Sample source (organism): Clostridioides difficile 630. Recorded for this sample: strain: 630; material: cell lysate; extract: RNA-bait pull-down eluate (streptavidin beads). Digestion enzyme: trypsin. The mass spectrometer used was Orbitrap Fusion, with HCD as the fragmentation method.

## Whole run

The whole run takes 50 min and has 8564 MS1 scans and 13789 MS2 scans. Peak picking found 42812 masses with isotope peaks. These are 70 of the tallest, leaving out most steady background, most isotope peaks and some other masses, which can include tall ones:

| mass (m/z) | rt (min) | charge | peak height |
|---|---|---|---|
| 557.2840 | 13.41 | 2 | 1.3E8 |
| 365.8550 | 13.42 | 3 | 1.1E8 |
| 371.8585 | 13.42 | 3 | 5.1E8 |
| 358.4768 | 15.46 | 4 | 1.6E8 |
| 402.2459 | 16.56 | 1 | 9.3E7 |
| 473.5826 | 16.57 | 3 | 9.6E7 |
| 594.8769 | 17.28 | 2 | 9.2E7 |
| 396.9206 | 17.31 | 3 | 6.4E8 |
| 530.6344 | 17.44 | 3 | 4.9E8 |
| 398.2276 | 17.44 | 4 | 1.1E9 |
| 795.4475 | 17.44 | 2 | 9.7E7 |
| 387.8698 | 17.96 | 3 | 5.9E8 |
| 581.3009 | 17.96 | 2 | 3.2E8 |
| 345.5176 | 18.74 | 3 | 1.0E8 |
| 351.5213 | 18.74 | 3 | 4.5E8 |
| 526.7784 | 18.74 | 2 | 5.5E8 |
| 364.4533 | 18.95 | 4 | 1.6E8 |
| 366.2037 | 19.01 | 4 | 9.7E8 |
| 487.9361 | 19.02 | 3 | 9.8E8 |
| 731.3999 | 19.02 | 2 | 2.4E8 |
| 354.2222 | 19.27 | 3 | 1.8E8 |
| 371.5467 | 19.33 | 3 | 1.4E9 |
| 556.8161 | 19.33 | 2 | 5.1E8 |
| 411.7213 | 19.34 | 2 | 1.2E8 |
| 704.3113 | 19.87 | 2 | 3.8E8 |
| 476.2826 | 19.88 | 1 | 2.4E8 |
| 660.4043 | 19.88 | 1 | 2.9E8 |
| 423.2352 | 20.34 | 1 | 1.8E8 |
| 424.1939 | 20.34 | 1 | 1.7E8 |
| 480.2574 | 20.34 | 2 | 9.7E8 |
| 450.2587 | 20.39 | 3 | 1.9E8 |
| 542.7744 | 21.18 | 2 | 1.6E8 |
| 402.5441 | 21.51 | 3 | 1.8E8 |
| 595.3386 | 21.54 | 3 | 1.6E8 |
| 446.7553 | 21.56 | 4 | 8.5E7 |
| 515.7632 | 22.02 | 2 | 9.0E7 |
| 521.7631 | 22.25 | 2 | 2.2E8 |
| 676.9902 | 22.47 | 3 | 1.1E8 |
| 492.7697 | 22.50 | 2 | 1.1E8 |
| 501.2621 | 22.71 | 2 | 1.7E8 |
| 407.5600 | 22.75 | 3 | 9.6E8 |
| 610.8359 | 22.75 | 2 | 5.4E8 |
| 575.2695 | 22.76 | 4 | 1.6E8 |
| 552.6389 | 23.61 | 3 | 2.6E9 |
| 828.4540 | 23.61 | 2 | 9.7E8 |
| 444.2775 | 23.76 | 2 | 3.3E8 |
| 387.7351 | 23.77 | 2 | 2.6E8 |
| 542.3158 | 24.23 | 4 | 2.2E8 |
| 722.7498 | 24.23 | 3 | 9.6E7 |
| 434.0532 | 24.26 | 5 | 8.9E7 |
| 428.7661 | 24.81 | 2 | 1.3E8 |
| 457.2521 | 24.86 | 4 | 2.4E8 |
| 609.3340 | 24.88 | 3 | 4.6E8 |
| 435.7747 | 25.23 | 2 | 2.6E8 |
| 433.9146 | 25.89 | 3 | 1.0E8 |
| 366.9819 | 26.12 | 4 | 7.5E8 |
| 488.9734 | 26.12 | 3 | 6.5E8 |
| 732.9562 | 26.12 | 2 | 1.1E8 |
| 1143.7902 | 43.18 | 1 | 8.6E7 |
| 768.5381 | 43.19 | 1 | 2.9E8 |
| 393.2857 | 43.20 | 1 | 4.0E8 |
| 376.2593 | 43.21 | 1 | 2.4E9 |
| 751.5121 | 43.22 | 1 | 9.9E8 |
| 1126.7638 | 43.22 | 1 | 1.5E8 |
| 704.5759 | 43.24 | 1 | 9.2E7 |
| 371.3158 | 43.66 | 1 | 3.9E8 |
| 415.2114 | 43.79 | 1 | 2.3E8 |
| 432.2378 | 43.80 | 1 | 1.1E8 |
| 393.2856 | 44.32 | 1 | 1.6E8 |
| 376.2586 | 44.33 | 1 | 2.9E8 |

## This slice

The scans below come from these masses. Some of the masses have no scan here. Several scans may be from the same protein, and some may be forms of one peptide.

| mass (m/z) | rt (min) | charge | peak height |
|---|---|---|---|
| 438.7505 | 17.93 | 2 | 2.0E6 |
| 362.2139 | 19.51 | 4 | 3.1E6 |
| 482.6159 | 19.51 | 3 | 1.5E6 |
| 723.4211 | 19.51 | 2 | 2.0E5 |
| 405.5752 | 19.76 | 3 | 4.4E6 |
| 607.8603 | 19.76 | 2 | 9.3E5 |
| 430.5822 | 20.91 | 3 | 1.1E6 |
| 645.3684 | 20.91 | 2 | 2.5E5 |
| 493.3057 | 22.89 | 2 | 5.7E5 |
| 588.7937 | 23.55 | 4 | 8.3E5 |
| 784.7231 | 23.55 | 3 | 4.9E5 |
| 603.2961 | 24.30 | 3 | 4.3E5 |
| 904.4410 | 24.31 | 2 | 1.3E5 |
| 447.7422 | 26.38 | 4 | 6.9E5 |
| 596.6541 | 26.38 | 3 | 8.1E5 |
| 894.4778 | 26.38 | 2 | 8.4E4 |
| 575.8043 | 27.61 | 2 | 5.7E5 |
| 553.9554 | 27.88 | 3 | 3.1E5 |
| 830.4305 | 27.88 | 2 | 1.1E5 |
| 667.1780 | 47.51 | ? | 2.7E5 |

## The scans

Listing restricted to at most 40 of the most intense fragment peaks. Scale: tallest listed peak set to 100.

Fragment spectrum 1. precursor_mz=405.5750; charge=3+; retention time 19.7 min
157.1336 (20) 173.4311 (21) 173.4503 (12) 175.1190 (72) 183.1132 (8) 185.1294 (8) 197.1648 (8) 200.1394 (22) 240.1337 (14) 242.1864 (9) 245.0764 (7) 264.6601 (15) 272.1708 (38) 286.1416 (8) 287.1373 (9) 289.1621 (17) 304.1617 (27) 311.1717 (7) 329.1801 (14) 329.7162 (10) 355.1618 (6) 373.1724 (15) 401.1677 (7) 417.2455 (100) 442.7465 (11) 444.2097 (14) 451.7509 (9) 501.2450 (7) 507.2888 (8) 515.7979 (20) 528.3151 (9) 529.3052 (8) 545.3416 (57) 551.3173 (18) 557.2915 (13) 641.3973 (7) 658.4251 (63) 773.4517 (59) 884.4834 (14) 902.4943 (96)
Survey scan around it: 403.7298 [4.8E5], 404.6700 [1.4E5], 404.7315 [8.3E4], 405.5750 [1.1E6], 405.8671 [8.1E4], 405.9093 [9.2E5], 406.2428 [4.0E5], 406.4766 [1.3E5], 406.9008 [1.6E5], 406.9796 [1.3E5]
Assigned peaks:
ion	m/z
a2	157.1336
y1	175.1190
b2	185.1294
int AK	200.1394
int LK	242.1864
int ED	245.0764
y4-NH3(2+)	264.6601
y2-NH3	287.1373
y2	304.1617
int AKE-H2O	311.1717
int AKE	329.1801
y5(2+)	329.7162
int KED-H2O	355.1618
int KED	373.1724
y3	417.2455
y7-H2O(2+)	442.7465
int AKED	444.2097
y7(2+)	451.7509
y8-NH3(2+)	507.2888
y8(2+)	515.7979
y4-NH3	528.3151
y4	545.3416
y9(2+)	551.3173
b5	557.2915
y5-NH3	641.3973
y5	658.4251
y6	773.4517
y7-H2O	884.4834
y7	902.4943
Top hit: IAKEDLKIER (99%)
Source protein: Threonine--tRNA ligase (thrS, Q189B8)

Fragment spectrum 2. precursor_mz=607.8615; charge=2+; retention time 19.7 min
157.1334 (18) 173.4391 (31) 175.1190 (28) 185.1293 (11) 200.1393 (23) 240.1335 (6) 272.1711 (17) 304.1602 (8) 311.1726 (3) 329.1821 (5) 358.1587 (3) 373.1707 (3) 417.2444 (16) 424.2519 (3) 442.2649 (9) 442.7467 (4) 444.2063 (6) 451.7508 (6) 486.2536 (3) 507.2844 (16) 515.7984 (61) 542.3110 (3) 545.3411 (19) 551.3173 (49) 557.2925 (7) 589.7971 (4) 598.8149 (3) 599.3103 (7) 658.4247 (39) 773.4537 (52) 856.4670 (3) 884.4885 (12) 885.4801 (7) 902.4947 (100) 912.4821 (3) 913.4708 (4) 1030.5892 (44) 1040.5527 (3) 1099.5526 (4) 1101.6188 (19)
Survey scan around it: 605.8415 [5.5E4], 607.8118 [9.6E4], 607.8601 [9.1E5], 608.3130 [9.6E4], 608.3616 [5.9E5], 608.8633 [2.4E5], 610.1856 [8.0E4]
The same neutral mass as scan 1, at another charge and at about the same time. Recurring here: scan 1's y3, y4, y5, y6, y7, y7(2+), y8(2+) and y9(2+).
Assigned peaks:
ion	m/z
a2	157.1334
y1	175.1190
b2	185.1293
int AK	200.1393
y2	304.1602
int AKE-H2O	311.1726
int AKE	329.1821
int EDL	358.1587
int KED	373.1707
y3	417.2444
b4-H2O	424.2519
b4	442.2649
y7-H2O(2+)	442.7467
int AKED	444.2063
y7(2+)	451.7508
int KEDL	486.2536
y8-NH3(2+)	507.2844
y8(2+)	515.7984
y9-H2O(2+)	542.3110
y4	545.3411
y9(2+)	551.3173
b5	557.2925
y5	658.4247
y6	773.4537
y7-H2O	884.4885
y7	902.4947
y8	1030.5892
y9	1101.6188
Top hit: IAKEDLKIER (99%)
Source protein: Threonine--tRNA ligase (thrS, Q189B8)

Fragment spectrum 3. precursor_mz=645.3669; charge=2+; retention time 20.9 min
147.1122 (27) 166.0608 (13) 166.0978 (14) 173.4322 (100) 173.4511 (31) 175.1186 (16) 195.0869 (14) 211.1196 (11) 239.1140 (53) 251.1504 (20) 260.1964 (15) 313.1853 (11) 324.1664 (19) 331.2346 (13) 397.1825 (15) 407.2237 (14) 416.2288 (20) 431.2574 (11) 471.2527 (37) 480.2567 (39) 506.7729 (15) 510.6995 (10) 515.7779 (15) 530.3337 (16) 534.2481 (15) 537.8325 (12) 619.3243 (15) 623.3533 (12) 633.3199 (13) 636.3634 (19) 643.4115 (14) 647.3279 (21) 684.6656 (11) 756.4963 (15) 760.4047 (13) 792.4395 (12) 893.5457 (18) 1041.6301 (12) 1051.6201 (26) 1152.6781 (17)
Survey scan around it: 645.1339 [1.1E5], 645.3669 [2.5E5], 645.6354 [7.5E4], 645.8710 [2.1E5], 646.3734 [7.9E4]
Assigned peaks:
ion	m/z
y1	147.1122
a2	211.1196
b2	239.1140
int HI	251.1504
y2	260.1964
int LAQ	313.1853
b6(2+)	324.1664
y3	331.2346
b4	397.1825
b8-H2O(2+)	407.2237
b8(2+)	416.2288
b9-H2O(2+)	471.2527
b9(2+)	480.2567
b10-H2O(2+)	506.7729
b10(2+)	515.7779
y5	530.3337
b5	534.2481
parent-H2O(2+)	636.3634
y6	643.4115
b6	647.3279
y7	756.4963
b7	760.4047
y8	893.5457
y10	1051.6201
y11	1152.6781
Top hit: HTSAHILAQAIK (90%)
Source protein: Threonine--tRNA ligase (thrS, Q189B8)

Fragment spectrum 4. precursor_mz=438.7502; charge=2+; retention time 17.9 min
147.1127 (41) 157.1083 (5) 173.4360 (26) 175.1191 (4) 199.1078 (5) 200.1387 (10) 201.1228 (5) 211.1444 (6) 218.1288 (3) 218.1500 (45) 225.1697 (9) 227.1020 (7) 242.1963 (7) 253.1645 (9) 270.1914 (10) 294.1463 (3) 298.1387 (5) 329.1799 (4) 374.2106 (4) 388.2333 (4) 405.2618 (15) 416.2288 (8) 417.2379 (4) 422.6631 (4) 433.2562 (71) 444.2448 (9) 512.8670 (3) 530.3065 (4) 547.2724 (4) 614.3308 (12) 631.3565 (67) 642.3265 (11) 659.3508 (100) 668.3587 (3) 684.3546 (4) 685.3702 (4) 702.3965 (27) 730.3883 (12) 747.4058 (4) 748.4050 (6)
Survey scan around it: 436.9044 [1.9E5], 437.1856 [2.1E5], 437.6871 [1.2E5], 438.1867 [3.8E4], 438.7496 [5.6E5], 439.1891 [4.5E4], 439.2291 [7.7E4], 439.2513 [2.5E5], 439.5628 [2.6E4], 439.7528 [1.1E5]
Assigned peaks:
ion	m/z
y1	147.1127
int PE-CO	199.1078
y2-H2O	200.1387
y2-NH3	201.1228
y2	218.1500
int PE	227.1020
a2	242.1963
b2-NH3	253.1645
b2	270.1914
int PEA	298.1387
y3-H2O	329.1799
a3	405.2618
b3-NH3	416.2288
b3	433.2562
y4	444.2448
b4	530.3065
a5	631.3565
b5-NH3	642.3265
b5	659.3508
a6	702.3965
b6	730.3883
Top hit: RLYPEAK (98%)
Source protein: Threonine--tRNA ligase (thrS, Q189B8)

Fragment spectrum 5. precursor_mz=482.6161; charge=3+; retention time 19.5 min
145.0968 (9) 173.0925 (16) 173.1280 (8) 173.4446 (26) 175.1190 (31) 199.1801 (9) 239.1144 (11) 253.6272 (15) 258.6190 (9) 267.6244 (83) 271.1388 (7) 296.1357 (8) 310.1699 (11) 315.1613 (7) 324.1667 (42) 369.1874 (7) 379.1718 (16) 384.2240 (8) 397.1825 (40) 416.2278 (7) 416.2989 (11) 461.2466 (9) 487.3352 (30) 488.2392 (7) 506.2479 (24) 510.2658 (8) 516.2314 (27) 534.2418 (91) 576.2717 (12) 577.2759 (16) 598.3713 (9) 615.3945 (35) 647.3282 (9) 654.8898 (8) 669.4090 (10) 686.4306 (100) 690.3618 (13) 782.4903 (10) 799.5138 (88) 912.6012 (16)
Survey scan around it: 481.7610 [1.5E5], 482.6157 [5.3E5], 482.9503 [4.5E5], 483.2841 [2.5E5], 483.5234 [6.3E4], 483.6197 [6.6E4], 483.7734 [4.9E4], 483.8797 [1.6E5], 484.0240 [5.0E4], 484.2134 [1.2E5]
Relative to scan 3, the neutral mass is about 156.11 Da heavier. The peaks in common include scan 3's b2, b4, b5, b6, b6(2+) and b8(2+). Shifted by that mass: that scan's y2 to 416.2989 (y3 here), y3 to 487.3352 (y4 here), y5 to 686.4306 (y6 here), y6 to 799.5138 (y7 here), y7 to 912.6012 (y8 here).
Assigned peaks:
ion	m/z
y1	175.1190
b2	239.1144
b5-H2O(2+)	258.6190
b5(2+)	267.6244
int AQA	271.1388
int SAH	296.1357
b6-H2O(2+)	315.1613
b6(2+)	324.1667
a4	369.1874
b4-H2O	379.1718
int LAQA	384.2240
b4	397.1825
b8(2+)	416.2278
y3	416.2989
y4	487.3352
a5	506.2479
b5-H2O	516.2314
b5	534.2418
y5-NH3	598.3713
y5	615.3945
b6	647.3282
y12(2+)	654.8898
y6-NH3	669.4090
y6	686.4306
y7-NH3	782.4903
y7	799.5138
y8	912.6012
Top hit: HTSAHILAQAIKR (99%)
Source protein: Threonine--tRNA ligase (thrS, Q189B8)

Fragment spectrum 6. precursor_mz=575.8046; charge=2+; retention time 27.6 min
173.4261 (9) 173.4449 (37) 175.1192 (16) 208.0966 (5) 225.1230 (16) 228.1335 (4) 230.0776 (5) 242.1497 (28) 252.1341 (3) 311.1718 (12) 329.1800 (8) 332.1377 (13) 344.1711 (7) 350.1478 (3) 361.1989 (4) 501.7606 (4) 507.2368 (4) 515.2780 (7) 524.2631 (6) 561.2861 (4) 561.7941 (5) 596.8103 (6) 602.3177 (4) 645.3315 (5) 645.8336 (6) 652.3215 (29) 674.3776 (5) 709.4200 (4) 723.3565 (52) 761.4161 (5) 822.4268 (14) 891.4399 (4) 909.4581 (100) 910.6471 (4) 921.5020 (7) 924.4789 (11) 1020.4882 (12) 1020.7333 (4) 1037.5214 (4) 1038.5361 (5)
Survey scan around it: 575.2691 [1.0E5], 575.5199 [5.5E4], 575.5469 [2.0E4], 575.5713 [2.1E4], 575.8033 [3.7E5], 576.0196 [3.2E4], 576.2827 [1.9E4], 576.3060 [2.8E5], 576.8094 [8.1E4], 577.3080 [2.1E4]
Assigned peaks:
ion	m/z
y1	175.1192
b2-NH3	225.1230
int VAG	228.1335
b2	242.1497
b3-H2O	311.1718
b3	329.1800
y2-NH3	344.1711
int YW	350.1478
y2	361.1989
y3-NH3	507.2368
y3	524.2631
y5	652.3215
y6	723.3565
y7	822.4268
y8-H2O	891.4399
y8	909.4581
y9-NH3	1020.4882
y9	1037.5214
Top hit: LQSVAGAYWR (99%)
Source protein: Threonine--tRNA ligase (thrS, Q189B8)

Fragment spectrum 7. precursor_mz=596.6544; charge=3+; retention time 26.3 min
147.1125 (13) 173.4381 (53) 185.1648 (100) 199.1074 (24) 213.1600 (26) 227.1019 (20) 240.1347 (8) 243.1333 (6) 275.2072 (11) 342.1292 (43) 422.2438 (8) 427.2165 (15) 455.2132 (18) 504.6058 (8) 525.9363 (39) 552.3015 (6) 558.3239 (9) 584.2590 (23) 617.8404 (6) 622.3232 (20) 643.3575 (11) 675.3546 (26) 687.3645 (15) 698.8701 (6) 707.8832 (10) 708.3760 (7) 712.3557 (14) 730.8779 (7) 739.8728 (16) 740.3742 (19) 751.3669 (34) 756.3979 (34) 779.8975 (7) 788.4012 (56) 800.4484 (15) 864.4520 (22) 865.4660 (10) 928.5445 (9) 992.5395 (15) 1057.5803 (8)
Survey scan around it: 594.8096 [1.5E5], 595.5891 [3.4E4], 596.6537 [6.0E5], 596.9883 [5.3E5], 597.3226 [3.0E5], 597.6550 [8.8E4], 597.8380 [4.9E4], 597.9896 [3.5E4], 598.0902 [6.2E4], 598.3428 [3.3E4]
Assigned peaks:
ion	m/z
y1	147.1125
a2	185.1648
int PE-CO	199.1074
b2	213.1600
int PE	227.1019
int LE	243.1333
y2	275.2072
int PED	342.1292
y3	422.2438
int PEDL	455.2132
y13(3+)	525.9363
y5-CH4SO	558.3239
int PEDLE	584.2590
y10(2+)	617.8404
y5	622.3232
y11-CH4SO(2+)	643.3575
y11(2+)	675.3546
y6-CH4SO	687.3645
int PEDLEK	712.3557
y12(2+)	739.8728
y12(2+) iso1	740.3742
y6	751.3669
y13-CH4SO(2+)	756.3979
y13(2+)	788.4012
y7-CH4SO	800.4484
y7	864.4520
y8-CH4SO	928.5445
y8	992.5395
Top hit: LVPEDLEKIEAEM(+15.99)KK (99%)
Source protein: Threonine--tRNA ligase (thrS, Q189B8)

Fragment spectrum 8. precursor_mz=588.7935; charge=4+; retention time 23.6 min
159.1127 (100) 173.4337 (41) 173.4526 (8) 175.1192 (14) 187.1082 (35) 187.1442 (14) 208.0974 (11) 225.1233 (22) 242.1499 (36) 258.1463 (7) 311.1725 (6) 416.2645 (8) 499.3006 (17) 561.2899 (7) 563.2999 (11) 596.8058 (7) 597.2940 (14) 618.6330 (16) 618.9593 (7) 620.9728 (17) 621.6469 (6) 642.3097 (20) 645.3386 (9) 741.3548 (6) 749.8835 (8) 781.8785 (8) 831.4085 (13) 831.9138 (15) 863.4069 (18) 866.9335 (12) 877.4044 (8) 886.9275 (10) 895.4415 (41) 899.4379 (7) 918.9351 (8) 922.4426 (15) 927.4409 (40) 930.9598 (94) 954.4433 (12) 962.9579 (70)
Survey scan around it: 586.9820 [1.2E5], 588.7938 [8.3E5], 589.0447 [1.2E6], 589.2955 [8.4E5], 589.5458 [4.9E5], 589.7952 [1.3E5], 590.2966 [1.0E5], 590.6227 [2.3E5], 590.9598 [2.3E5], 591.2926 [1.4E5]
Assigned peaks:
ion	m/z
int SV-CO	159.1127
y1	175.1192
int SV	187.1082
b2-NH3	225.1233
b2	242.1499
int SVA	258.1463
b3-H2O	311.1725
y3	416.2645
y4-CH4SO	499.3006
y4	563.2999
b16(3+)	597.2940
y15(3+)	618.6330
y16(3+)	642.3097
y12-CH4SO(2+)	749.8835
y12(2+)	781.8785
y13-CH4SO(2+)	831.4085
y13-CH4SO(2+) iso1	831.9138
y13(2+)	863.4069
b16-NH3(2+)	886.9275
b16(2+)	895.4415
y15-NH3(2+)	918.9351
y15(2+)	927.4409
y16-CH4SO(2+)	930.9598
y16-NH3(2+)	954.4433
y16(2+)	962.9579
Top hit: LQSVAGAYWRGDENNKM(+15.99)LQR (90%)
Source protein: Threonine--tRNA ligase (thrS, Q189B8)

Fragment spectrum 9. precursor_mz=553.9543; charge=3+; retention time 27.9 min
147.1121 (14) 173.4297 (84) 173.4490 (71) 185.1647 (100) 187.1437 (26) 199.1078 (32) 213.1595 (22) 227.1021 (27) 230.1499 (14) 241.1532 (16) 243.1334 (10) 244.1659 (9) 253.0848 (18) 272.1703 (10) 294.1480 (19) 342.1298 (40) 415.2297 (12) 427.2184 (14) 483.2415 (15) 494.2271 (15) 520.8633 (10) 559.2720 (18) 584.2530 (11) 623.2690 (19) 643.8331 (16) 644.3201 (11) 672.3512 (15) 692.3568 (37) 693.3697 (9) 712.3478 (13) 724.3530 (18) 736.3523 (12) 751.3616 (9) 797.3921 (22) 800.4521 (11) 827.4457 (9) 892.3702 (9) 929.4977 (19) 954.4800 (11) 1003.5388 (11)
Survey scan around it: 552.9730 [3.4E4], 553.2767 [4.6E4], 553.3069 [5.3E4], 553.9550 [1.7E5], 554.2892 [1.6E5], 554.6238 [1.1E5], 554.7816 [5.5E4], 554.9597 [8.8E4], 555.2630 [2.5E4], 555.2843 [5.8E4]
Compared with scan 7, the neutral mass is about 128.10 Da lighter. Shared peaks include that scan's b2 and y1. Moved by the same mass, divided by the ion's charge: that scan's y3 to 294.1480 (y2 here), y5 to 494.2271 (y4 here), y6 to 623.2690 (y5 here), y7 to 736.3523 (y6 here), y13(2+) to 724.3530 (y12(2+) here).
Assigned peaks:
ion	m/z
y1	147.1121
a2	185.1647
b2	213.1595
y2-CH4SO	230.1499
y2	294.1480
int PED	342.1298
y4	494.2271
y5-CH4SO	559.2720
int PEDLE	584.2530
y5	623.2690
y6-CH4SO	672.3512
y12-CH4SO(2+)	692.3568
int PEDLEK	712.3478
y12(2+)	724.3530
y6	736.3523
y7-CH4SO	800.4521
y8-CH4SO	929.4977
Top hit: LVPEDLEKIEAEM(+15.99)K (90%)
Source protein: Threonine--tRNA ligase (thrS, Q189B8)

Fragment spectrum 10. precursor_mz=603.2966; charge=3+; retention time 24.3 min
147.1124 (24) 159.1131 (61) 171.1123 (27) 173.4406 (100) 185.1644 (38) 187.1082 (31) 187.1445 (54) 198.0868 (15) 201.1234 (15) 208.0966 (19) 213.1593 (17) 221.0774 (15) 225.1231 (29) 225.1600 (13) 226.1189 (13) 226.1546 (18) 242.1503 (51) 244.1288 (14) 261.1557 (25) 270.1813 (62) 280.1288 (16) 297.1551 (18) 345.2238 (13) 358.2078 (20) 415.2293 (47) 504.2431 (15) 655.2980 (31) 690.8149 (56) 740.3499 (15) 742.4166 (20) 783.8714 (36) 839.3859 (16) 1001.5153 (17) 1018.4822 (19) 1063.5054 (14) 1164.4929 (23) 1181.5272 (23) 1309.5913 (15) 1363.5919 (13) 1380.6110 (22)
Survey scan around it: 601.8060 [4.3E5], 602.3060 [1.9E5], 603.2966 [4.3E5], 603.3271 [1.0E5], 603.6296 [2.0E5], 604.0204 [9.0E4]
Against scan 6, this peptide measures about 657.27 Da heavier. Shared peaks include scan 6's b2. Moved by the same mass: that scan's y2 to 1018.4822 (y8 here), y3 to 1181.5272 (y9 here), y5 to 1309.5913 (y11 here), y6 to 1380.6110 (y12 here).
Assigned peaks:
ion	m/z
y1	147.1124
b2-NH3	225.1231
b2	242.1503
y2-NH3	244.1288
y2	261.1557
y4	504.2431
y11(2+)	655.2980
y12(2+)	690.8149
y13(2+)	740.3499
y14(2+)	783.8714
y15-NH3(2+)	839.3859
y8	1018.4822
y9-NH3	1164.4929
y9	1181.5272
y11	1309.5913
y12-NH3	1363.5919
y12	1380.6110
Top hit: LQSVAGAYWRGDENNK (99%)
Source protein: Threonine--tRNA ligase (thrS, Q189B8)

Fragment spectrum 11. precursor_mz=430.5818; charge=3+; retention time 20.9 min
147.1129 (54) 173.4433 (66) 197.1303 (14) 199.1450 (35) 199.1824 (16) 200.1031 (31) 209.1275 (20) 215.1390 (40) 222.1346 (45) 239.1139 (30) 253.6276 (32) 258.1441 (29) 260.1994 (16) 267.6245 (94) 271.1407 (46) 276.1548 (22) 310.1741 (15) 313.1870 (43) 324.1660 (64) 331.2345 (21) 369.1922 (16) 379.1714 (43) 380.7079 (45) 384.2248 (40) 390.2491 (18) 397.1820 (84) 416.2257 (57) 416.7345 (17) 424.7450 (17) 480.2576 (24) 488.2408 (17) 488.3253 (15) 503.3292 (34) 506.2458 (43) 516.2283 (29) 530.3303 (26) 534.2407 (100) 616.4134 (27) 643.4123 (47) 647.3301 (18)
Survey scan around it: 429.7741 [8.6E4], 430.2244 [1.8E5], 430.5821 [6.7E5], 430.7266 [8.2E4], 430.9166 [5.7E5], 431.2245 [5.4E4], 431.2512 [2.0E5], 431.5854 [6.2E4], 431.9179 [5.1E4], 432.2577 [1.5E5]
The same neutral mass as scan 3, in a different charge state and at about the same time. Shared peaks include that scan's b6(2+), b8(2+), b9(2+), y1, y2, y3, y5 and y6.
Assigned peaks:
ion	m/z
y1	147.1129
int AQ	200.1031
b2	239.1139
y2	260.1994
b5(2+)	267.6245
int AQA	271.1407
int LAQ	313.1870
b6(2+)	324.1660
y3	331.2345
b4-H2O	379.1714
b7(2+)	380.7079
int LAQA	384.2248
b4	397.1820
b8(2+)	416.2257
b9(2+)	480.2576
a5	506.2458
b5-H2O	516.2283
y5	530.3303
b5	534.2407
y6	643.4123
b6	647.3301
Top hit: HTSAHILAQAIK (99%)
Source protein: Threonine--tRNA ligase (thrS, Q189B8)

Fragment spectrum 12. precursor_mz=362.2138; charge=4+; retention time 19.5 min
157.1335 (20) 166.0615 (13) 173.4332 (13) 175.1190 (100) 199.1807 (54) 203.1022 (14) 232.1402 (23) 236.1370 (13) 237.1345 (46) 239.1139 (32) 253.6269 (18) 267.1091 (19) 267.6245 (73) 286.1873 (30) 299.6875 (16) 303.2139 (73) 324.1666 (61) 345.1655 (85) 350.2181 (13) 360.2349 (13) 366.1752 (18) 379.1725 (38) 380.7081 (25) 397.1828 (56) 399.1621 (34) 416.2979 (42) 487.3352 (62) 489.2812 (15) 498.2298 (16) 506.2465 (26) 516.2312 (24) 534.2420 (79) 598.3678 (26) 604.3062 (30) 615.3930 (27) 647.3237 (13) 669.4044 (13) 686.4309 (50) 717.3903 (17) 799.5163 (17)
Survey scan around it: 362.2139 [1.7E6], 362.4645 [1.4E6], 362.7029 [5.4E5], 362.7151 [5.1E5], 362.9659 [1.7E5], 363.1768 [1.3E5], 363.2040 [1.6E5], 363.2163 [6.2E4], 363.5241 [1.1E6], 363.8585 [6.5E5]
Same neutral mass as scan 5, in a different charge state and at about the same time. Recurring here: that scan's b6, b6(2+), y1, y3, y4, y5, y6 and y7.
Assigned peaks:
ion	m/z
y1	175.1190
b2	239.1139
b5(2+)	267.6245
y2-NH3	286.1873
y5-NH3(2+)	299.6875
y2	303.2139
b6(2+)	324.1666
b4-H2O	379.1725
b7(2+)	380.7081
b4	397.1828
y3	416.2979
y4	487.3352
a5	506.2465
b5-H2O	516.2312
b5	534.2420
y5-NH3	598.3678
y5	615.3930
b6	647.3237
y6-NH3	669.4044
y6	686.4309
y7	799.5163
Top hit: HTSAHILAQAIKR (99%)
Source protein: Threonine--tRNA ligase (thrS, Q189B8)

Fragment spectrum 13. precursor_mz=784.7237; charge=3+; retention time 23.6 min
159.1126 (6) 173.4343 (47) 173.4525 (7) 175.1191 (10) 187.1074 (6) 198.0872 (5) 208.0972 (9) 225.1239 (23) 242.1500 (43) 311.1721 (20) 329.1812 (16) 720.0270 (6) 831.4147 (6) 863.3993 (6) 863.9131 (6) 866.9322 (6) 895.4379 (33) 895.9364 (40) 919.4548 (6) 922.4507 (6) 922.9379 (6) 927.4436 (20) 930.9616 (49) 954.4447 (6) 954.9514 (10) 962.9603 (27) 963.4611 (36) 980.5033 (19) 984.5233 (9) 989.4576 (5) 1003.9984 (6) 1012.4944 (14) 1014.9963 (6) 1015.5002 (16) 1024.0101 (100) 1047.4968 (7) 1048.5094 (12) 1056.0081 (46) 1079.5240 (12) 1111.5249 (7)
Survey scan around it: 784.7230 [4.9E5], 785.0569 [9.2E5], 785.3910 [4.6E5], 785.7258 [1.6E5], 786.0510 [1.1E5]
The same neutral mass as scan 8, in a different charge state and at about the same time. Shared peaks include that scan's b2, b16(2+), y1, y13(2+), y15(2+) and y16(2+).
Assigned peaks:
ion	m/z
int SV-CO	159.1126
y1	175.1191
int SV	187.1074
b2-NH3	225.1239
b2	242.1500
b3-H2O	311.1721
b3	329.1812
y13-CH4SO(2+)	831.4147
y13(2+)	863.3993
b16(2+)	895.4379
b16(2+) iso1	895.9364
y15(2+)	927.4436
y16-CH4SO(2+)	930.9616
y16-NH3(2+)	954.4447
y16-NH3(2+) iso1	954.9514
y16(2+)	962.9603
y16(2+) iso1	963.4611
y8-CH4SO	984.5233
y17(2+)	1012.4944
y18-CH4SO(2+)	1024.0101
y18-NH3(2+)	1047.4968
y8	1048.5094
y18(2+)	1056.0081
y19-NH3(2+)	1111.5249
Top hit: LQSVAGAYWRGDENNKM(+15.99)LQR (90%)
Source protein: Threonine--tRNA ligase (thrS, Q189B8)

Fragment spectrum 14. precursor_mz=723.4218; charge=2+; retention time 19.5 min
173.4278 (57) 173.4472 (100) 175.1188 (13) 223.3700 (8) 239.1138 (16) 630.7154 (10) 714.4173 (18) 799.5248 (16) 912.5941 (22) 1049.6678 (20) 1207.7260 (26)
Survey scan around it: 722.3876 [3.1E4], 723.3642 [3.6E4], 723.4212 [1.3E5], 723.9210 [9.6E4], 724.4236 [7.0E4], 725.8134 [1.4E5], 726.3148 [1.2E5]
Same neutral mass as scan 5, in a different charge state and at about the same time. The peaks in common include that scan's b2, y1, y7 and y8.
Assigned peaks:
ion	m/z
y1	175.1188
b2	239.1138
parent-H2O(2+)	714.4173
y7	799.5248
y8	912.5941
y9	1049.6678
y11	1207.7260
Top hit: HTSAHILAQAIKR (90%)
Source protein: Threonine--tRNA ligase (thrS, Q189B8)

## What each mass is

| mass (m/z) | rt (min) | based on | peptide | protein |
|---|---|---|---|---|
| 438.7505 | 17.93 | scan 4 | RLYPEAK | thrS |
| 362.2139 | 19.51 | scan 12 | HTSAHILAQAIKR | thrS |
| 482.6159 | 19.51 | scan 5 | HTSAHILAQAIKR | thrS |
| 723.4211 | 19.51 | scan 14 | HTSAHILAQAIKR | thrS |
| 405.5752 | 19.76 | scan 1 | IAKEDLKIER | thrS |
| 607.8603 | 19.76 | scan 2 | IAKEDLKIER | thrS |
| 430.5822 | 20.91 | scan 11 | HTSAHILAQAIK | thrS |
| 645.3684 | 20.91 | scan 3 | HTSAHILAQAIK | thrS |
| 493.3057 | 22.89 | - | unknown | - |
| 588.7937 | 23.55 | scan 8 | LQSVAGAYWRGDENNKM(+15.99)LQR | thrS |
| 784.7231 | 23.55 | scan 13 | LQSVAGAYWRGDENNKM(+15.99)LQR | thrS |
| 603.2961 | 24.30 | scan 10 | LQSVAGAYWRGDENNK | thrS |
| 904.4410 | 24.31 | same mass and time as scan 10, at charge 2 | LQSVAGAYWRGDENNK | thrS |
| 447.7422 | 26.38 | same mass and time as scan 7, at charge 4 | LVPEDLEKIEAEM(+15.99)KK | thrS |
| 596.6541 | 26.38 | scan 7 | LVPEDLEKIEAEM(+15.99)KK | thrS |
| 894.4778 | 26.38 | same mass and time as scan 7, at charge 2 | LVPEDLEKIEAEM(+15.99)KK | thrS |
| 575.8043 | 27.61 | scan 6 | LQSVAGAYWR | thrS |
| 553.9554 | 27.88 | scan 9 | LVPEDLEKIEAEM(+15.99)K | thrS |
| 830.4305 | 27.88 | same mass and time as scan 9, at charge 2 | LVPEDLEKIEAEM(+15.99)K | thrS |
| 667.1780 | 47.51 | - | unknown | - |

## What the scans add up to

- Scans 1, 2, 3, 4, 5, 6, 7, 8, 9, 10, 11, 12, 13 and 14: 9 peptides of Threonine--tRNA ligase (thrS, Q189B8). These scans cover residues 73-91, 112-136 and 197-216 of its 639 residues.